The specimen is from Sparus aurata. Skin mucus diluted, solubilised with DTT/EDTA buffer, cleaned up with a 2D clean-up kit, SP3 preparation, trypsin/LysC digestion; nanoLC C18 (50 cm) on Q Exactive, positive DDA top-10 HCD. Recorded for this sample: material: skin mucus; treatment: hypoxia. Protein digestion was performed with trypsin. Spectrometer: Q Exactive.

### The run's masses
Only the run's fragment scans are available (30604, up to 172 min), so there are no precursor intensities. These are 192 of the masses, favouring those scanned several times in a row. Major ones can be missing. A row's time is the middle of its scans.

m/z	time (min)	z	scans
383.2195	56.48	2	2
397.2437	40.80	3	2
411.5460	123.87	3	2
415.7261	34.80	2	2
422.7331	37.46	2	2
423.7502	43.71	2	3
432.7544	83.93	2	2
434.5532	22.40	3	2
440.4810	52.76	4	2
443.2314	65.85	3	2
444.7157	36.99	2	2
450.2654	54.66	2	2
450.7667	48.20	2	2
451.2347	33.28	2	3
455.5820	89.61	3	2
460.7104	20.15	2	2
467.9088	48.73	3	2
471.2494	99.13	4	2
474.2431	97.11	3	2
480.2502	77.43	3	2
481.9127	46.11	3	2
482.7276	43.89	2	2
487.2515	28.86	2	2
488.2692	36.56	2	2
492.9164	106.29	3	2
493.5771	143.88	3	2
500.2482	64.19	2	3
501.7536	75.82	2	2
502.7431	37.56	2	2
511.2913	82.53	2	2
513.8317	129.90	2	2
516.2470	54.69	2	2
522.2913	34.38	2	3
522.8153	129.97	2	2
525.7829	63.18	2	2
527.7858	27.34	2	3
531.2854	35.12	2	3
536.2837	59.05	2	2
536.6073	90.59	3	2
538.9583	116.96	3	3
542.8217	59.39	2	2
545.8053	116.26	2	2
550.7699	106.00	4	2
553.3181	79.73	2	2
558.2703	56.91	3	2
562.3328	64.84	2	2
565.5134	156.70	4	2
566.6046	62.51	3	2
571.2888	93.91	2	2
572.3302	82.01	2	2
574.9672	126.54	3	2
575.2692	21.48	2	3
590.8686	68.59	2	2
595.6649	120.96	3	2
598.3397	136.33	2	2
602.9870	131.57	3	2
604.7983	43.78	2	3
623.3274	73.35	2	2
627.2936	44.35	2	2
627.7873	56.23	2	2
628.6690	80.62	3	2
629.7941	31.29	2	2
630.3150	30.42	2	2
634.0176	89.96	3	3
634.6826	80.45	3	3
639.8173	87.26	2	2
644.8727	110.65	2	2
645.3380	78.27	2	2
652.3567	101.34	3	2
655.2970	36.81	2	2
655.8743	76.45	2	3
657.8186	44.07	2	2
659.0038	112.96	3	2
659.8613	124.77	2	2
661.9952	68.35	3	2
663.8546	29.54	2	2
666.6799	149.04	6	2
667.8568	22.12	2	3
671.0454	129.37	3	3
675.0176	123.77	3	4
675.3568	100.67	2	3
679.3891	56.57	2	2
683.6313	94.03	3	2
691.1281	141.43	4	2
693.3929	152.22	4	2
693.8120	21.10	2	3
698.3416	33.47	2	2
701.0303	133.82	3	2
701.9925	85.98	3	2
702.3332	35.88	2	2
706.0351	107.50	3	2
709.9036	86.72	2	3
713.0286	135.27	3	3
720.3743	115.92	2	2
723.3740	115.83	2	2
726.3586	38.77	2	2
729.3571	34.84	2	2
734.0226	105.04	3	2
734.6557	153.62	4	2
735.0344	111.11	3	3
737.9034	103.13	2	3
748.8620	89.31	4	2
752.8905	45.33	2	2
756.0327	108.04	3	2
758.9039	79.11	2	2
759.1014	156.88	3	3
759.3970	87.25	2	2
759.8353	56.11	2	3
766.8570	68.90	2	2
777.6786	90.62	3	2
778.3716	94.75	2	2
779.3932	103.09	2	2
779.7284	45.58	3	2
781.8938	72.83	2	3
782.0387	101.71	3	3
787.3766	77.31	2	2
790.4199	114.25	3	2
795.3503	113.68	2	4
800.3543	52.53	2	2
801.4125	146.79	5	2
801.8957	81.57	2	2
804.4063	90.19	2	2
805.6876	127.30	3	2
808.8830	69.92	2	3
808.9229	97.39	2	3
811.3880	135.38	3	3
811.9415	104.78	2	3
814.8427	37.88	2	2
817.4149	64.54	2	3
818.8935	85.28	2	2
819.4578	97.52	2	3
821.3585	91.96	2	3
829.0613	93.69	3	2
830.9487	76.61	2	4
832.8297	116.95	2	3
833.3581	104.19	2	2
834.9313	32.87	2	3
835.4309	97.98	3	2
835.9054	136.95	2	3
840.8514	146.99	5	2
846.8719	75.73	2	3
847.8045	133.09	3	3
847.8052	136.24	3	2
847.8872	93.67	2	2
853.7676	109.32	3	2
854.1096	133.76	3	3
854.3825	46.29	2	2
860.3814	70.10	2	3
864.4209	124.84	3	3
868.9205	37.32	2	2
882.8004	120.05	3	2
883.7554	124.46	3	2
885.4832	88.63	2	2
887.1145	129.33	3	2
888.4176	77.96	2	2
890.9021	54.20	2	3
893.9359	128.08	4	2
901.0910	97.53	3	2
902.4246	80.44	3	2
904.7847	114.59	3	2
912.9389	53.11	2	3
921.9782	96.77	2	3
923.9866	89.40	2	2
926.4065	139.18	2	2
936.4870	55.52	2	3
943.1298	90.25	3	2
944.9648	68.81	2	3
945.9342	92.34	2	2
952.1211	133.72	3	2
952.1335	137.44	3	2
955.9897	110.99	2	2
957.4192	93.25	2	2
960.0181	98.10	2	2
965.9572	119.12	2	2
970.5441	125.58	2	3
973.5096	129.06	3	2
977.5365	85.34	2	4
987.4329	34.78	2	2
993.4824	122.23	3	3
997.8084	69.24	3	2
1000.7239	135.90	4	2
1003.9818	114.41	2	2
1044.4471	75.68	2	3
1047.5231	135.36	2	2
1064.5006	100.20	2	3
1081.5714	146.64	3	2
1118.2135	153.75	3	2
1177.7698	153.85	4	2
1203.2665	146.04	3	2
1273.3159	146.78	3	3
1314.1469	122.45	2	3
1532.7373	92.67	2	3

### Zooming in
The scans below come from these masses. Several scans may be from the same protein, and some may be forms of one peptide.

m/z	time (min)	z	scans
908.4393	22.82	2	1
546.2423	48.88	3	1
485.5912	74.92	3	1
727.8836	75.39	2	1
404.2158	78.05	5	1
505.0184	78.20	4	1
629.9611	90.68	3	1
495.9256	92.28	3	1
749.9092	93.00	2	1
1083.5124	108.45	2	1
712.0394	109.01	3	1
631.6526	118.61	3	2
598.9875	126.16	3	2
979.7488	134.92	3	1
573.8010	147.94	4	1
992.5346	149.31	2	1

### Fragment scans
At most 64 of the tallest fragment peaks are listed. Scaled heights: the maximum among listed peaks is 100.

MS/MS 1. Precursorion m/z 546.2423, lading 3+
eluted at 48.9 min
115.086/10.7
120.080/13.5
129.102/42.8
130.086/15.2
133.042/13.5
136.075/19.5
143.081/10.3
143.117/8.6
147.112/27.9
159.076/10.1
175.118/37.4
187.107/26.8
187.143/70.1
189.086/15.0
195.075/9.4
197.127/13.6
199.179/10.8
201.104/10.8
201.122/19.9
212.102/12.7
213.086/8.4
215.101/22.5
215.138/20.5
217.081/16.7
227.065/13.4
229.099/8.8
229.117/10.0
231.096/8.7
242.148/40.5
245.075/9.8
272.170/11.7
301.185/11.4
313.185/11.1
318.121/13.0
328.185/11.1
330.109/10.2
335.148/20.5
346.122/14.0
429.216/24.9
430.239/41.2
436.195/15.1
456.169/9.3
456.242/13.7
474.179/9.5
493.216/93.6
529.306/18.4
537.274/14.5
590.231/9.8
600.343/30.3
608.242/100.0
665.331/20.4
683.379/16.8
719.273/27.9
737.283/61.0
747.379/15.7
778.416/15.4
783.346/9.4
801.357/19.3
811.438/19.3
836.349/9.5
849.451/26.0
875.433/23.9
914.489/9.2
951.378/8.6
Ion assignments: 608.242 [y5]; 493.216 [y4]; 737.283 [y6]; 175.118 [y1]; 719.273 [y6-H2O]; 187.107 [a2]; 215.101 [b2]; 335.148 [y2]; 801.357 [b7]; 436.195 [y3]; 346.122 [int. TED]; 456.242 [b4]; 133.042 [C(cam) immonium]; 318.121 [y2-NH3]; 328.185 [b3]; 590.231 [y5-H2O]; 474.179 [int. QTED]; 836.349 [y7]; 783.346 [b7-H2O]; 951.378 [y8]
First choice: VDIQTEDVEDGTC(cam)R
How sure: 0.99
Probably mixed in: TLQM(ox)AVSAPR (2+), giving 215.138 [b2]; 272.170 [y2]; 430.239 [y4]; 529.306 [y5]; 600.343 [y6]; 747.379 [y7]; 875.433 [y8]

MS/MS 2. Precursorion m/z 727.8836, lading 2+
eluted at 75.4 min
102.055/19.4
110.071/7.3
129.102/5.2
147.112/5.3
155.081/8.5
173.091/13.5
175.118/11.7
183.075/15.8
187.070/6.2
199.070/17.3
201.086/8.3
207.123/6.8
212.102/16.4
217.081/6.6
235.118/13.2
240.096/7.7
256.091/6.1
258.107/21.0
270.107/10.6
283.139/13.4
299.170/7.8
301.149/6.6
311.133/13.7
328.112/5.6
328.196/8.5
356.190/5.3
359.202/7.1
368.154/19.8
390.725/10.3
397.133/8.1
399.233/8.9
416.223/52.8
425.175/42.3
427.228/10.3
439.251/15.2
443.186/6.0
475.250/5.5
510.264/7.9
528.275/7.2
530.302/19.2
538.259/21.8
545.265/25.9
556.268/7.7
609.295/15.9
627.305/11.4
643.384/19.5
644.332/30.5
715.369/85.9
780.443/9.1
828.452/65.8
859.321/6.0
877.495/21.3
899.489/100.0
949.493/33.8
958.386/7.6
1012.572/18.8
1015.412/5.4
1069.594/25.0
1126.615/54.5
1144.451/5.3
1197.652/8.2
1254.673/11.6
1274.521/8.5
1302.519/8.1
Ion assignments: 899.489 [y9]; 715.369 [y7]; 828.452 [y8]; 1126.615 [y12]; 416.223 [y4]; 425.175 [b6-H2O]; 644.332 [y6]; 545.265 [y5]; 1069.594 [y11]; 538.259 [b7-H2O]; 258.107 [b3]; 368.154 [b5-H2O]; 102.055 [a1]; 1012.572 [y10]; 609.295 [b8-H2O]; 183.075 [b2-H2O]; 311.133 [b4-H2O]; 173.091 [a2]; 175.118 [y1]; 1254.673 [y14]; 627.305 [b8]; 155.081 [int. GP]; 201.086 [b2]; 1197.652 [y13]; 299.170 [int. AGGL]; 556.268 [b7]; 240.096 [b3-H2O]; 528.275 [a7]; 359.202 [y3]; 187.070 [int. EG]; 443.186 [b6]
First choice: EAGAGGLAIAVEGPSR
How sure: 0.99

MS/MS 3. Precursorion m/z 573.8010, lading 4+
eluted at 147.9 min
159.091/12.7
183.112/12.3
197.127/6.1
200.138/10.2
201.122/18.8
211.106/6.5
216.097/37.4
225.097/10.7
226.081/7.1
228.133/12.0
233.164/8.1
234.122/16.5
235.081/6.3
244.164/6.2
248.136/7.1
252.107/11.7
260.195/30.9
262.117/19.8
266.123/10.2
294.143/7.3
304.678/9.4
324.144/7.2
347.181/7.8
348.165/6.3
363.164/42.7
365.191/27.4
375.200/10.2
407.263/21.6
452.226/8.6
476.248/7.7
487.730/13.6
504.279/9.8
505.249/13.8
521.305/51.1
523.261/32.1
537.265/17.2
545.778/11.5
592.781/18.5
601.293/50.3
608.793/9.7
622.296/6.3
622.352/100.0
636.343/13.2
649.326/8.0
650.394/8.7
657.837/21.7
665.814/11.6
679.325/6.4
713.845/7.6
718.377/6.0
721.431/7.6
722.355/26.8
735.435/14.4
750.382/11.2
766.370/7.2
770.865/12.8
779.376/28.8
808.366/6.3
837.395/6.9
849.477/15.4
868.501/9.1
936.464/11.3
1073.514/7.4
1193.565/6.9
Ion assignments: 622.352 [y5]; 521.305 [y4]; 601.293 [b10^2]; 363.164 [int. TNF]; 216.097 [int. TN]; 523.261 [b5]; 260.195 [y2]; 779.376 [b13^2]; 365.191 [b3]; 722.355 [b12^2]; 657.837 [b11^2]; 407.263 [y3]; 262.117 [int. NF]; 592.781 [b10-NH3^2]; 537.265 [b9^2]; 234.122 [int. NF-CO]; 849.477 [y7]; 735.435 [y6]; 505.249 [b5-H2O]; 636.343 [b6]; 770.865 [b13-NH3^2]; 159.091 [W immonium]; 228.133 [b2]; 252.107 [int. NH]; 936.464 [b8]; 750.382 [b7]; 225.097 [int. HS]; 200.138 [a2]; 266.123 [int. HQ]; 375.200 [int. NFI]; 504.279 [y4-NH3]; 452.226 [b4]; 649.326 [b11-NH3^2]; 347.181 [b3-H2O]; 476.248 [int. LTNF]; 713.845 [b12-NH3^2]; 1073.514 [b9]; 324.144 [int. WH]; 211.106 [b2-NH3]; 348.165 [b3-NH3]
First choice: INHSALNWHQLENLTNFIK
How sure: 0.99

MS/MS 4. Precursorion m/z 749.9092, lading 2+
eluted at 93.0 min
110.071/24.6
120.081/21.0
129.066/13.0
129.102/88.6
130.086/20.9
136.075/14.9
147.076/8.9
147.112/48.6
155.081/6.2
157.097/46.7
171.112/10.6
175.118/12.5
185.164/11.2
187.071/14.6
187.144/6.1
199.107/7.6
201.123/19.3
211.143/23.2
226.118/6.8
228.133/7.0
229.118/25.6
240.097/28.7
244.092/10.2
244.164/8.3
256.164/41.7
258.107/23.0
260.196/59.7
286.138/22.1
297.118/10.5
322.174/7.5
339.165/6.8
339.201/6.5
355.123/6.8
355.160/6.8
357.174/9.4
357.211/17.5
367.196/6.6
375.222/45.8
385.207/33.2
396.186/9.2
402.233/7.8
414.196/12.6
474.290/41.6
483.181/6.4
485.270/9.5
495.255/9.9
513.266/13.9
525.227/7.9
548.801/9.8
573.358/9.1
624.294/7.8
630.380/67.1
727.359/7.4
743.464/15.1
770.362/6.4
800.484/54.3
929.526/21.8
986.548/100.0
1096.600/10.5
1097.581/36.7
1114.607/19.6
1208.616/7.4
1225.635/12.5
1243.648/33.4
Ion assignments: 986.548 [y10]; 129.102 [a2]; 630.380 [y6]; 260.196 [y2]; 800.484 [y8]; 147.112 [y1]; 157.097 [b2]; 375.222 [y3]; 256.164 [b3]; 474.290 [y4]; 1097.581 [y11-NH3]; 1243.648 [y12]; 385.207 [b4]; 240.097 [int. EQ-H2O]; 229.118 [int. VE]; 258.107 [int. EQ]; 286.138 [int. GVE]; 929.526 [y9]; 130.086 [y1-NH3]; 1114.607 [y11]; 201.123 [int. VE-CO]; 357.211 [y3-H2O]; 743.464 [y7]; 187.071 [int. GE]; 513.266 [b5]; 414.196 [int. GVEQ]; 1225.635 [y12-H2O]; 171.112 [int. GL]; 1096.600 [y11-H2O]; 244.092 [int. GEG]; 495.255 [b5-H2O]; 548.801 [y11-H2O^2]; 485.270 [a5]; 357.174 [int. VEQ]; 573.358 [y5]; 228.133 [int. GLG]; 339.165 [int. VEQ-H2O]; 367.196 [b4-H2O]
First choice: VGVEQGEGLGVVDLK
How sure: 0.99

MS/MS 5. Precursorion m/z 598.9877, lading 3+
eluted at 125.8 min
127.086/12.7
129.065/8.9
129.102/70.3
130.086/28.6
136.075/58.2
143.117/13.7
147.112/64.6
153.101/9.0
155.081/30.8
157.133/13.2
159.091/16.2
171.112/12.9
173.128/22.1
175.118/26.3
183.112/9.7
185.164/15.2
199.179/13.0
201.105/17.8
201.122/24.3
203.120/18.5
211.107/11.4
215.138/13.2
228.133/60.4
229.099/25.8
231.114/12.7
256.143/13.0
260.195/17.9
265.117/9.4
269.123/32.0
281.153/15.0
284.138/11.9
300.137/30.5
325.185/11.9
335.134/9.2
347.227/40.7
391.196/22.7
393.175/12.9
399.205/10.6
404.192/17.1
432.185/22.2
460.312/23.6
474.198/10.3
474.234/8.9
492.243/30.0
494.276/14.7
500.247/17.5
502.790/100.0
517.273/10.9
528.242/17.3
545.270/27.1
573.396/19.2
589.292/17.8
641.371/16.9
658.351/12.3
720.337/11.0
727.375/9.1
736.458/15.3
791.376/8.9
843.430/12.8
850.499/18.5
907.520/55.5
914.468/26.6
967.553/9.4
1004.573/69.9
Ion assignments: 502.790 [y9^2]; 129.102 [y1-H2O]; 1004.573 [y9]; 147.112 [y1]; 228.133 [b2]; 136.075 [Y immonium]; 907.520 [y8]; 347.227 [y3]; 269.123 [int. PGN]; 155.081 [int. PG]; 300.137 [int. PMA]; 492.243 [b4]; 130.086 [y1-NH3]; 545.270 [int. PGNYL]; 229.099 [int. PM]; 201.122 [int. IS]; 460.312 [y4]; 391.196 [b3]; 432.185 [int. PGNY]; 173.128 [int. IS-CO]; 573.396 [y5]; 850.499 [y7]; 260.195 [y2]; 589.292 [b5]; 201.105 [int. PM-CO]; 736.458 [y6]; 494.276 [y9-NH3^2]; 393.175 [int. QYT]; 127.086 [int. PG-CO]; 658.351 [int. PGNYLI]; 211.107 [b2-NH3]; 720.337 [b6]; 183.112 [int. IS-H2O]; 265.117 [int. YT]; 335.134 [int. GNY]; 791.376 [b7]; 474.234 [b4-H2O]
First choice: VQYTPMAPGNYLISIK
How sure: 0.99

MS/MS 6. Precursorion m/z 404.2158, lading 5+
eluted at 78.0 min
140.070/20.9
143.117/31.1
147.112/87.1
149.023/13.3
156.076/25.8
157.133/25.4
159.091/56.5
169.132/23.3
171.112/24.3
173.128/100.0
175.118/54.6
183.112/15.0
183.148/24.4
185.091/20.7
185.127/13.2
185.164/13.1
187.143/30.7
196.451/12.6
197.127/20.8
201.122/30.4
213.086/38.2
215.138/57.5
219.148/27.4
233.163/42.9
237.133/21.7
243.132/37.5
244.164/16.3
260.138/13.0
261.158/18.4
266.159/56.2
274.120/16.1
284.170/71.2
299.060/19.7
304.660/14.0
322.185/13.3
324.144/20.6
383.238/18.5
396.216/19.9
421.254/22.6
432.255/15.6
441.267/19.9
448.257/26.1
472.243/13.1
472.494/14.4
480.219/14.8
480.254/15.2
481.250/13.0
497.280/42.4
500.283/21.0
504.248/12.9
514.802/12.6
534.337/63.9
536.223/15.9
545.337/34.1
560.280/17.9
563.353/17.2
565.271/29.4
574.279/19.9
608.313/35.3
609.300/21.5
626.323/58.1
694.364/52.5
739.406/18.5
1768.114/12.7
Ion assignments: 147.112 [y1]; 284.170 [y2]; 626.323 [y5]; 215.138 [a2]; 159.091 [W immonium]; 266.159 [y2-H2O]; 497.280 [y4]; 243.132 [b2]; 608.313 [y5-H2O]; 609.300 [y5-NH3]; 383.238 [y3]; 739.406 [y6]; 480.254 [y4-NH3]; 480.219 [int. ENVH]; 304.660 [y5-H2O^2]; 504.248 [b8^2]
First choice: IETWHKPDLGTIENVHK
How sure: 0.99

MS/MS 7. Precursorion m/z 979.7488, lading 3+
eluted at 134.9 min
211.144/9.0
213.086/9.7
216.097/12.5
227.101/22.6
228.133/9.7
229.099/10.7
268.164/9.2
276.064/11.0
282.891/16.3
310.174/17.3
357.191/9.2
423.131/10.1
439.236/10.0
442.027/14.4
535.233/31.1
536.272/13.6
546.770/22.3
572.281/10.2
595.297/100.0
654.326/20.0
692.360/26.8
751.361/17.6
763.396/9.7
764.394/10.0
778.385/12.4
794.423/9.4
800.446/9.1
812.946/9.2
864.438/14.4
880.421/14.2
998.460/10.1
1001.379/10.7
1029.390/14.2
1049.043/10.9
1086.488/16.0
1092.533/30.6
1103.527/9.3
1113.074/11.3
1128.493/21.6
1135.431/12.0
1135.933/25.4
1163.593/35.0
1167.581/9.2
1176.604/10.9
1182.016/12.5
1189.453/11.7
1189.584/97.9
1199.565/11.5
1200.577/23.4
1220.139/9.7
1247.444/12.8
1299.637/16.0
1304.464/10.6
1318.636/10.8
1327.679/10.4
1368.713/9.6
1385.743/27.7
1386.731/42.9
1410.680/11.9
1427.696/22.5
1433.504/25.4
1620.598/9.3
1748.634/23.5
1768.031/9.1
Ion assignments: 595.297 [y10^2]; 1189.584 [y10]; 1092.533 [y9]; 1433.504 [b12]; 1135.933 [b19-NH3^2]; 1748.634 [b14]; 546.770 [y9^2]; 654.326 [int. PPMITN]; 751.361 [y6]; 310.174 [y2]; 864.438 [y7]; 536.272 [y4]; 1247.444 [b10]; 1318.636 [y11]; 1001.379 [b8]; 1304.464 [b11]; 439.236 [int. PPMI]
First choice: KPDDWDEDMDGEWEPPMITNPEYK
How sure: 0.90

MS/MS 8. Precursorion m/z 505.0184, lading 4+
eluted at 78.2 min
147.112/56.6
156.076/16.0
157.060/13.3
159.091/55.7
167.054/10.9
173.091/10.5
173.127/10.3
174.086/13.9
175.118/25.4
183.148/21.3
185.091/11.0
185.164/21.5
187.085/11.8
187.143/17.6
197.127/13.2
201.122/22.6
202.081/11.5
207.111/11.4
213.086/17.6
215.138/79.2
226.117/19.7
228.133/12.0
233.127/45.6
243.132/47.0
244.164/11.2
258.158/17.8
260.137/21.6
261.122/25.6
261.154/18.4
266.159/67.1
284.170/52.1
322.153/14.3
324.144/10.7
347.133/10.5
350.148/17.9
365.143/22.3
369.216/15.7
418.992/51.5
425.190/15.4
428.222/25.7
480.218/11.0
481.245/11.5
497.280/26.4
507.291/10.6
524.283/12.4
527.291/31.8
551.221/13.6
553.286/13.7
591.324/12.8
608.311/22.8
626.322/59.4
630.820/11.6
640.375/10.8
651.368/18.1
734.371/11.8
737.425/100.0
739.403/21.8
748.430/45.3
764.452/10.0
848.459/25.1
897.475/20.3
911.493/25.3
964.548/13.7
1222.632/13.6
Same neutral mass as scan 6, at another charge and at about the same time. The peaks in common include that scan's b2, y1, y2, y4, y5 and y6.
Ion assignments: 215.138 [a2]; 266.159 [y2-H2O]; 626.322 [y5]; 147.112 [y1]; 159.091 [W immonium]; 284.170 [y2]; 243.132 [b2]; 497.280 [y4]; 608.311 [y5-H2O]; 739.403 [y6]; 897.475 [y8]; 425.190 [int. TWH]; 553.286 [int. TWHK]; 1222.632 [y11]; 630.820 [b11-H2O^2]; 480.218 [int. ENVH]
First choice: IETWHKPDLGTIENVHK
How sure: 0.99

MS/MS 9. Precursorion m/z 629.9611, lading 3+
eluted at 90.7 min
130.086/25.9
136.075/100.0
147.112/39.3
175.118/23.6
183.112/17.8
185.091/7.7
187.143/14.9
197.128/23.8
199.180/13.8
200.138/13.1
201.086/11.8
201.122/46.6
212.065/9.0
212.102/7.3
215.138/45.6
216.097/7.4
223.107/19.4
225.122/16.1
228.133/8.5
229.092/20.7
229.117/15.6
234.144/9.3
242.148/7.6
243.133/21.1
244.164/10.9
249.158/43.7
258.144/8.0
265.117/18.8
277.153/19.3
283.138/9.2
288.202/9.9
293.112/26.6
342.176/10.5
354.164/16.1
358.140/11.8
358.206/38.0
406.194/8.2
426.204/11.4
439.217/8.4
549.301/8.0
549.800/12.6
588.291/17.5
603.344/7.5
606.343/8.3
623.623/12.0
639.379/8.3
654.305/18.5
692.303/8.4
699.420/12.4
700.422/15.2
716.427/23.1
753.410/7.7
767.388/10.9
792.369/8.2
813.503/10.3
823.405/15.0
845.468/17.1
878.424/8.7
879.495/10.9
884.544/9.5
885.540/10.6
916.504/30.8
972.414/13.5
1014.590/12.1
Ion assignments: 136.075 [Y immonium]; 249.158 [a2]; 147.112 [y1]; 130.086 [y1-NH3]; 277.153 [b2]; 878.424 [y7]; 692.303 [y12^2]; 406.194 [b3]
First choice: YLEVGGDEFDEEVMKK
How sure: 0.90

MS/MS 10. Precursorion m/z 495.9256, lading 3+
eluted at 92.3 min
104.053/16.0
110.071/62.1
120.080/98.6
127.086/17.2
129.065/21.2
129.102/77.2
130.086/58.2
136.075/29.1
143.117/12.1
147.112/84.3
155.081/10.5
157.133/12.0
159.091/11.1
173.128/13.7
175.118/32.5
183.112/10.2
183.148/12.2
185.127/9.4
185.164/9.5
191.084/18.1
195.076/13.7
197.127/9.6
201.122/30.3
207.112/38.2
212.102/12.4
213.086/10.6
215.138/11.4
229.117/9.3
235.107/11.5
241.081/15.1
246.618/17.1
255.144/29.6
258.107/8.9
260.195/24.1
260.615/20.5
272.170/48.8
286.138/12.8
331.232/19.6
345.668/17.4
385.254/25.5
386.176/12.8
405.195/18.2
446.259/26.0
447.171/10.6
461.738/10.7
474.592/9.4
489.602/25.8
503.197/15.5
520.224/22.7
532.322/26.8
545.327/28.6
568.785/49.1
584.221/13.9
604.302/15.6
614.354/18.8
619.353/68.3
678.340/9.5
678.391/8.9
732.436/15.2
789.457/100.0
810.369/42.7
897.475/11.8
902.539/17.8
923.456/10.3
Ion assignments: 789.457 [y7]; 120.080 [F immonium]; 619.353 [y5]; 110.071 [H immonium]; 272.170 [y2]; 175.118 [y1]; 255.144 [y2-NH3]; 532.322 [y4]; 385.254 [y3]; 520.224 [b5-CH4SO]; 191.084 [a2]; 902.539 [y8]; 104.053 [M immonium]; 732.436 [y6]; 584.221 [b5]; 155.081 [b2-CH4SO]; 474.592 [prec-CH4SO^3]
First choice: M(ox)ANNHIGISFIPR
How sure: 0.99

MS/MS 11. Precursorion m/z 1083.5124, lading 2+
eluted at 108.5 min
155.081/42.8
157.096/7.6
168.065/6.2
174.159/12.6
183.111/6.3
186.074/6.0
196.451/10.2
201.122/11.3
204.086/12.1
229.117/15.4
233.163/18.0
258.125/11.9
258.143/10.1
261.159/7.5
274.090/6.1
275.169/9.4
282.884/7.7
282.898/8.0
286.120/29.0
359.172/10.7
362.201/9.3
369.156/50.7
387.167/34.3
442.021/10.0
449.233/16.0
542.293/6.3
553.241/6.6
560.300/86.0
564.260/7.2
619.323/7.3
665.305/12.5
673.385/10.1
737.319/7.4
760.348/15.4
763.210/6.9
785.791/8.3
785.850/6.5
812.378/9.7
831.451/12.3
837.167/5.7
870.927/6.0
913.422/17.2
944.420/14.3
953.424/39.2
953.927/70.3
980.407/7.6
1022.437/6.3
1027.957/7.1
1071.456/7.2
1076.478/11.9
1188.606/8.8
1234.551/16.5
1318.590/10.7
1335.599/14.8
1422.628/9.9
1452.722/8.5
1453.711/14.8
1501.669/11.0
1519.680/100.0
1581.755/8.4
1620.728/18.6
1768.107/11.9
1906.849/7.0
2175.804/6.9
Ion assignments: 1519.680 [y14]; 953.927 [y18^2 isotope]; 953.424 [y18^2]; 387.167 [int. PGMT]; 286.120 [int. PGM]; 1620.728 [y15]; 233.163 [a2]; 913.422 [y8]; 1234.551 [y11]; 449.233 [y4]; 760.348 [y14^2]; 1335.599 [y12]; 944.420 [y18-H2O^2]; 665.305 [y6]; 1076.478 [y9]; 1501.669 [y14-H2O]; 258.143 [y2-NH3]; 1422.628 [y13]; 812.378 [y7]; 275.169 [y2]; 362.201 [y3]; 261.159 [b2]; 564.260 [y5]
First choice: IFPGMTPSTGTYTFTDSSQK
How sure: 0.90
Probably mixed in: EVIDQETYDEISALPTSQK (2+), giving 229.117 [b2]; 560.300 [y5]; 673.385 [y6]; 831.451 [y8]; 1188.606 [y11]; 1452.722 [y13]; 1581.755 [y14]

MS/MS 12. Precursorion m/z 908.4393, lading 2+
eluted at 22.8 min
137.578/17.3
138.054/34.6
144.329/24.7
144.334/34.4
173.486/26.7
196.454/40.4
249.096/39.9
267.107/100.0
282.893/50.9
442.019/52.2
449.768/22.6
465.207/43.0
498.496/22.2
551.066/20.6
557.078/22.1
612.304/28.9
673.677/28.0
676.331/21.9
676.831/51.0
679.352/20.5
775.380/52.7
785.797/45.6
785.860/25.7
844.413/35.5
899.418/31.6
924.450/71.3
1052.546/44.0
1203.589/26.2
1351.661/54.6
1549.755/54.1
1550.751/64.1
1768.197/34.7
Ion assignments: 267.107 [b2]; 924.450 [y8]; 1550.751 [y14 isotope]; 1351.661 [y12]; 1549.755 [y14]; 775.380 [y14^2]; 1052.546 [y9]; 465.207 [b4]; 249.096 [b2-H2O]; 899.418 [prec-H2O^2]; 612.304 [y5]; 676.331 [y12^2]
First choice: (ac)-SHPTPSDKPTNPENPR
How sure: 0.90

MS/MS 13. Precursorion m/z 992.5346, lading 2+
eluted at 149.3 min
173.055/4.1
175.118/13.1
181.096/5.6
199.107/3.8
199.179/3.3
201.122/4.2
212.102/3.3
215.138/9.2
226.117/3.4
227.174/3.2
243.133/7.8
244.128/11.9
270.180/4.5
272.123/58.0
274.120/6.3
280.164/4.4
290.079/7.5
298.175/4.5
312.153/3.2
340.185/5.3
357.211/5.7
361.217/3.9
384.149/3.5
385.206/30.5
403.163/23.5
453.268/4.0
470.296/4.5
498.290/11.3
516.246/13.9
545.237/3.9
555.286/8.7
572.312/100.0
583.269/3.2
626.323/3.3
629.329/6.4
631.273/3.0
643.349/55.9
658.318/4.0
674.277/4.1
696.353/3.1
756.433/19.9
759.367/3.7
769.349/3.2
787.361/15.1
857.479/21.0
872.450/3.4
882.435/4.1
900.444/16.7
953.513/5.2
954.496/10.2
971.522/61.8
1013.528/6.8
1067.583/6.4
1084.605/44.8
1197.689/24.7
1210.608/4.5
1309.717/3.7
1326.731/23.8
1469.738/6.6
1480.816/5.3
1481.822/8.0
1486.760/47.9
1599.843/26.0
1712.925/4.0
Ion assignments: 572.312 [y5]; 971.522 [y9]; 272.123 [b3]; 643.349 [y6]; 1486.760 [y13]; 1084.605 [y10]; 385.206 [b4]; 1599.843 [y14]; 1197.689 [y11]; 1326.731 [y12]; 403.163 [int. LC(cam)E]; 857.479 [y8]; 756.433 [y7]; 900.444 [b8]; 787.361 [b7]; 516.246 [int. ILC(cam)E]; 175.118 [y1]; 244.128 [a3]; 498.290 [b5]; 954.496 [y9-NH3]; 215.138 [int. TL]; 555.286 [y5-NH3]; 243.133 [int. EL]; 290.079 [int. C(cam)E]; 1013.528 [b9]; 1469.738 [y13-NH3]; 1067.583 [y10-NH3]; 274.120 [int. LC(cam)]; 357.211 [a4]; 953.513 [y9-H2O]; 470.296 [a5]; 1210.608 [b11-H2O]; 270.180 [int. GVI]; 882.435 [b8-H2O]; 173.055 [b2]; 658.318 [b6]; 1712.925 [y15]; 361.217 [y3]; 759.367 [a7]; 872.450 [a8]; 212.102 [int. PN]; 626.323 [y6-NH3]; 199.179 [int. IL-CO]; 769.349 [b7-H2O]; 227.174 [int. IL]
First choice: DGVILC(cam)ELINTLAPNSVR
How sure: 0.99

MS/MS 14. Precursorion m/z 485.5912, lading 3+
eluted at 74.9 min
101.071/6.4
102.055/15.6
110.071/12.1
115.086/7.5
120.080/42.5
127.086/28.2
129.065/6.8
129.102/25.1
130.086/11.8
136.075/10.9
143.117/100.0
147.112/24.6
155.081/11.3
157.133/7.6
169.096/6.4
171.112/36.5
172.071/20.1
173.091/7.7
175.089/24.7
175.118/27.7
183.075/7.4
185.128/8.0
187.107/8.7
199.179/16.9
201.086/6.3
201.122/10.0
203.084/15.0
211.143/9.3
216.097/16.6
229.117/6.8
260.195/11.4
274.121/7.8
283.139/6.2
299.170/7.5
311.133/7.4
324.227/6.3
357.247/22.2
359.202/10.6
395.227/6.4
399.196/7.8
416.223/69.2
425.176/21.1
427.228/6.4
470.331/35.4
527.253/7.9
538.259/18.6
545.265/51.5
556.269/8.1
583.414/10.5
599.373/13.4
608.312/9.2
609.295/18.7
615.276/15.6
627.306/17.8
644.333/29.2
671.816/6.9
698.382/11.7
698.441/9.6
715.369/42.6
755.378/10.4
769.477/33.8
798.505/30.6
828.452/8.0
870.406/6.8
The same neutral mass as scan 2, at another charge and at about the same time. Shared peaks include that scan's b8, y1, y3, y4, y5, y6, y7 and y8.
Ion assignments: 416.223 [y4]; 545.265 [y5]; 715.369 [y7]; 644.333 [y6]; 175.118 [y1]; 425.176 [b6-H2O]; 609.295 [b8-H2O]; 538.259 [b7-H2O]; 627.306 [b8]; 102.055 [a1]; 359.202 [y3]; 556.269 [b7]; 828.452 [y8]; 527.253 [y5-H2O]; 399.196 [y4-NH3]; 173.091 [a2]; 299.170 [int. AGGL]; 311.133 [b4-H2O]; 183.075 [b2-H2O]; 201.086 [b2]
First choice: EAGAGGLAIAVEGPSR
How sure: 0.99
Probably mixed in: AMAVLEPLK (2+), giving 147.112 [y1]; 203.084 [b2]; 260.195 [y2]; 274.121 [b3]; 357.247 [y3]; 599.373 [y5]; 698.441 [y6]; 769.477 [y7]

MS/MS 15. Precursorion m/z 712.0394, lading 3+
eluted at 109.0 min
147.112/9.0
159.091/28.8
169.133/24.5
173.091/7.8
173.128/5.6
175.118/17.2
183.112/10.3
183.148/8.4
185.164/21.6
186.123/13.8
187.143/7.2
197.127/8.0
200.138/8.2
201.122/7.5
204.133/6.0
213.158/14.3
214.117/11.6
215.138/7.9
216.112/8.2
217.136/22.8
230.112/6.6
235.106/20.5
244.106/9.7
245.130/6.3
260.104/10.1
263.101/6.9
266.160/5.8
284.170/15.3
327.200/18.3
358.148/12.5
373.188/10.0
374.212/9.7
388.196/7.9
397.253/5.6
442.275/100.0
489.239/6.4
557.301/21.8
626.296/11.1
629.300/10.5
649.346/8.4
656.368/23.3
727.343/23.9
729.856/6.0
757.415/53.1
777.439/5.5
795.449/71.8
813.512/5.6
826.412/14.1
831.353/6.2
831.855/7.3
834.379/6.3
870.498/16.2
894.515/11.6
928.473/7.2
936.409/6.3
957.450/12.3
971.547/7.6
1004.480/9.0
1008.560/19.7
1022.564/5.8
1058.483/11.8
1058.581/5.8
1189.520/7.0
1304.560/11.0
Ion assignments: 442.275 [y4]; 757.415 [y7]; 656.368 [y6]; 557.301 [y5]; 185.164 [a2]; 327.200 [b3]; 175.118 [y1]; 870.498 [y8]; 213.158 [b2]; 1058.483 [b10-NH3]; 971.547 [y9]; 928.473 [b9]; 1058.581 [y10]
First choice: LVNVTNASEM(ox)STLTVDPAVR as its M+1 isotope
How sure: 0.90

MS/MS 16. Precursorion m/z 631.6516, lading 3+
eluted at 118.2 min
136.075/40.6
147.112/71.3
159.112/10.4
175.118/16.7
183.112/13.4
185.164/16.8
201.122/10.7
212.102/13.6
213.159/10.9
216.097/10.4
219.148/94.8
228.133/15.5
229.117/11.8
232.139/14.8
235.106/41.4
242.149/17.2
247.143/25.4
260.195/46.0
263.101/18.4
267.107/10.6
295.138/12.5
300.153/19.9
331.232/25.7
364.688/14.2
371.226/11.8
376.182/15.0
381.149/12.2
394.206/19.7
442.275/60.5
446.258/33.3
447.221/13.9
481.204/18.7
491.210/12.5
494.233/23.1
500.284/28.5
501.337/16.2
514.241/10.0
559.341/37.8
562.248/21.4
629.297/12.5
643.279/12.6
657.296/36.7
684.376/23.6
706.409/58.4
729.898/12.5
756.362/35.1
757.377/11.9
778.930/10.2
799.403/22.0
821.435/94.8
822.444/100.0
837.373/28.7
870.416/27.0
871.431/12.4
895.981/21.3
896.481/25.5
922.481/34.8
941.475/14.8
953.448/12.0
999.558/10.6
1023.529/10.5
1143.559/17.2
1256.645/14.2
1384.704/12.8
Ion assignments: 822.444 [y7 isotope]; 821.435 [y7]; 147.112 [y1]; 706.409 [y6]; 260.195 [y2]; 136.075 [Y immonium]; 559.341 [y5]; 657.296 [b5]; 756.362 [b6]; 922.481 [y8]; 446.258 [y4]; 331.232 [y3]; 494.233 [b4]; 300.153 [int. LDA]; 228.133 [b2]; 376.182 [int. DFL]; 447.221 [int. FLDA]; 629.297 [a5]; 491.210 [int. DFLD]; 381.149 [int. NEH]; 953.448 [b8-H2O]; 1023.529 [y9]; 514.241 [int. HYVN]
First choice: LNEHYVNTTDFLDAIK
How sure: 0.99

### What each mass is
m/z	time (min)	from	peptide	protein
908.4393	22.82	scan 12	(ac)-SHPTPSDKPTNPENPR	PPID
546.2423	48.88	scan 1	VDIQTEDVEDGTC(cam)R	FLNB
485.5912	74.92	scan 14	EAGAGGLAIAVEGPSR	FLNB
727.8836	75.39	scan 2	EAGAGGLAIAVEGPSR	FLNB
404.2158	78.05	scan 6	IETWHKPDLGTIENVHK	Phosphatidylinositol transfer protein beta isoform (A0A671YA58)
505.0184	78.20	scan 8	IETWHKPDLGTIENVHK	Phosphatidylinositol transfer protein beta isoform (A0A671YA58)
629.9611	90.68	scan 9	YLEVGGDEFDEEVMKK	PPID
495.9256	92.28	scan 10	M(ox)ANNHIGISFIPR	FLNB
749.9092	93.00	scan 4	VGVEQGEGLGVVDLK	FAHD2A
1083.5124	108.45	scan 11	IFPGMTPSTGTYTFTDSSQK	uevld
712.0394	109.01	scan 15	LVNVTNASEM(ox)STLTVDPAVR as its M+1 isotope	FLNB
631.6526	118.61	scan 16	LNEHYVNTTDFLDAIK	IDH2
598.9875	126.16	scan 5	VQYTPMAPGNYLISIK	FLNB
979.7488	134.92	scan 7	KPDDWDEDMDGEWEPPMITNPEYK	Calreticulin (A0A671Y4D4)
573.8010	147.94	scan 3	INHSALNWHQLENLTNFIK	cnn2
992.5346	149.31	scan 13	DGVILC(cam)ELINTLAPNSVR	cnn2

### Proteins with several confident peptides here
- Scans 1, 2, 5, 10, 14 and 15: 5 peptides of Filamin B (FLNB, A0A671XU40). These scans cover residues 1958-1970, 2046-2059, 2221-2236, 2441-2456 and 2477-2496 of its 2605 residues.
- Scans 3 and 13: 2 peptides of Calponin (cnn2, A0A671UK19). These scans cover residues 53-70 and 72-90 of its 316 residues.
- Scans 9 and 12: 2 peptides of Peptidyl-prolyl cis-trans isomerase D (PPID, A0A671VRQ6). These scans cover residues 2-17 and 252-267 of its 370 residues.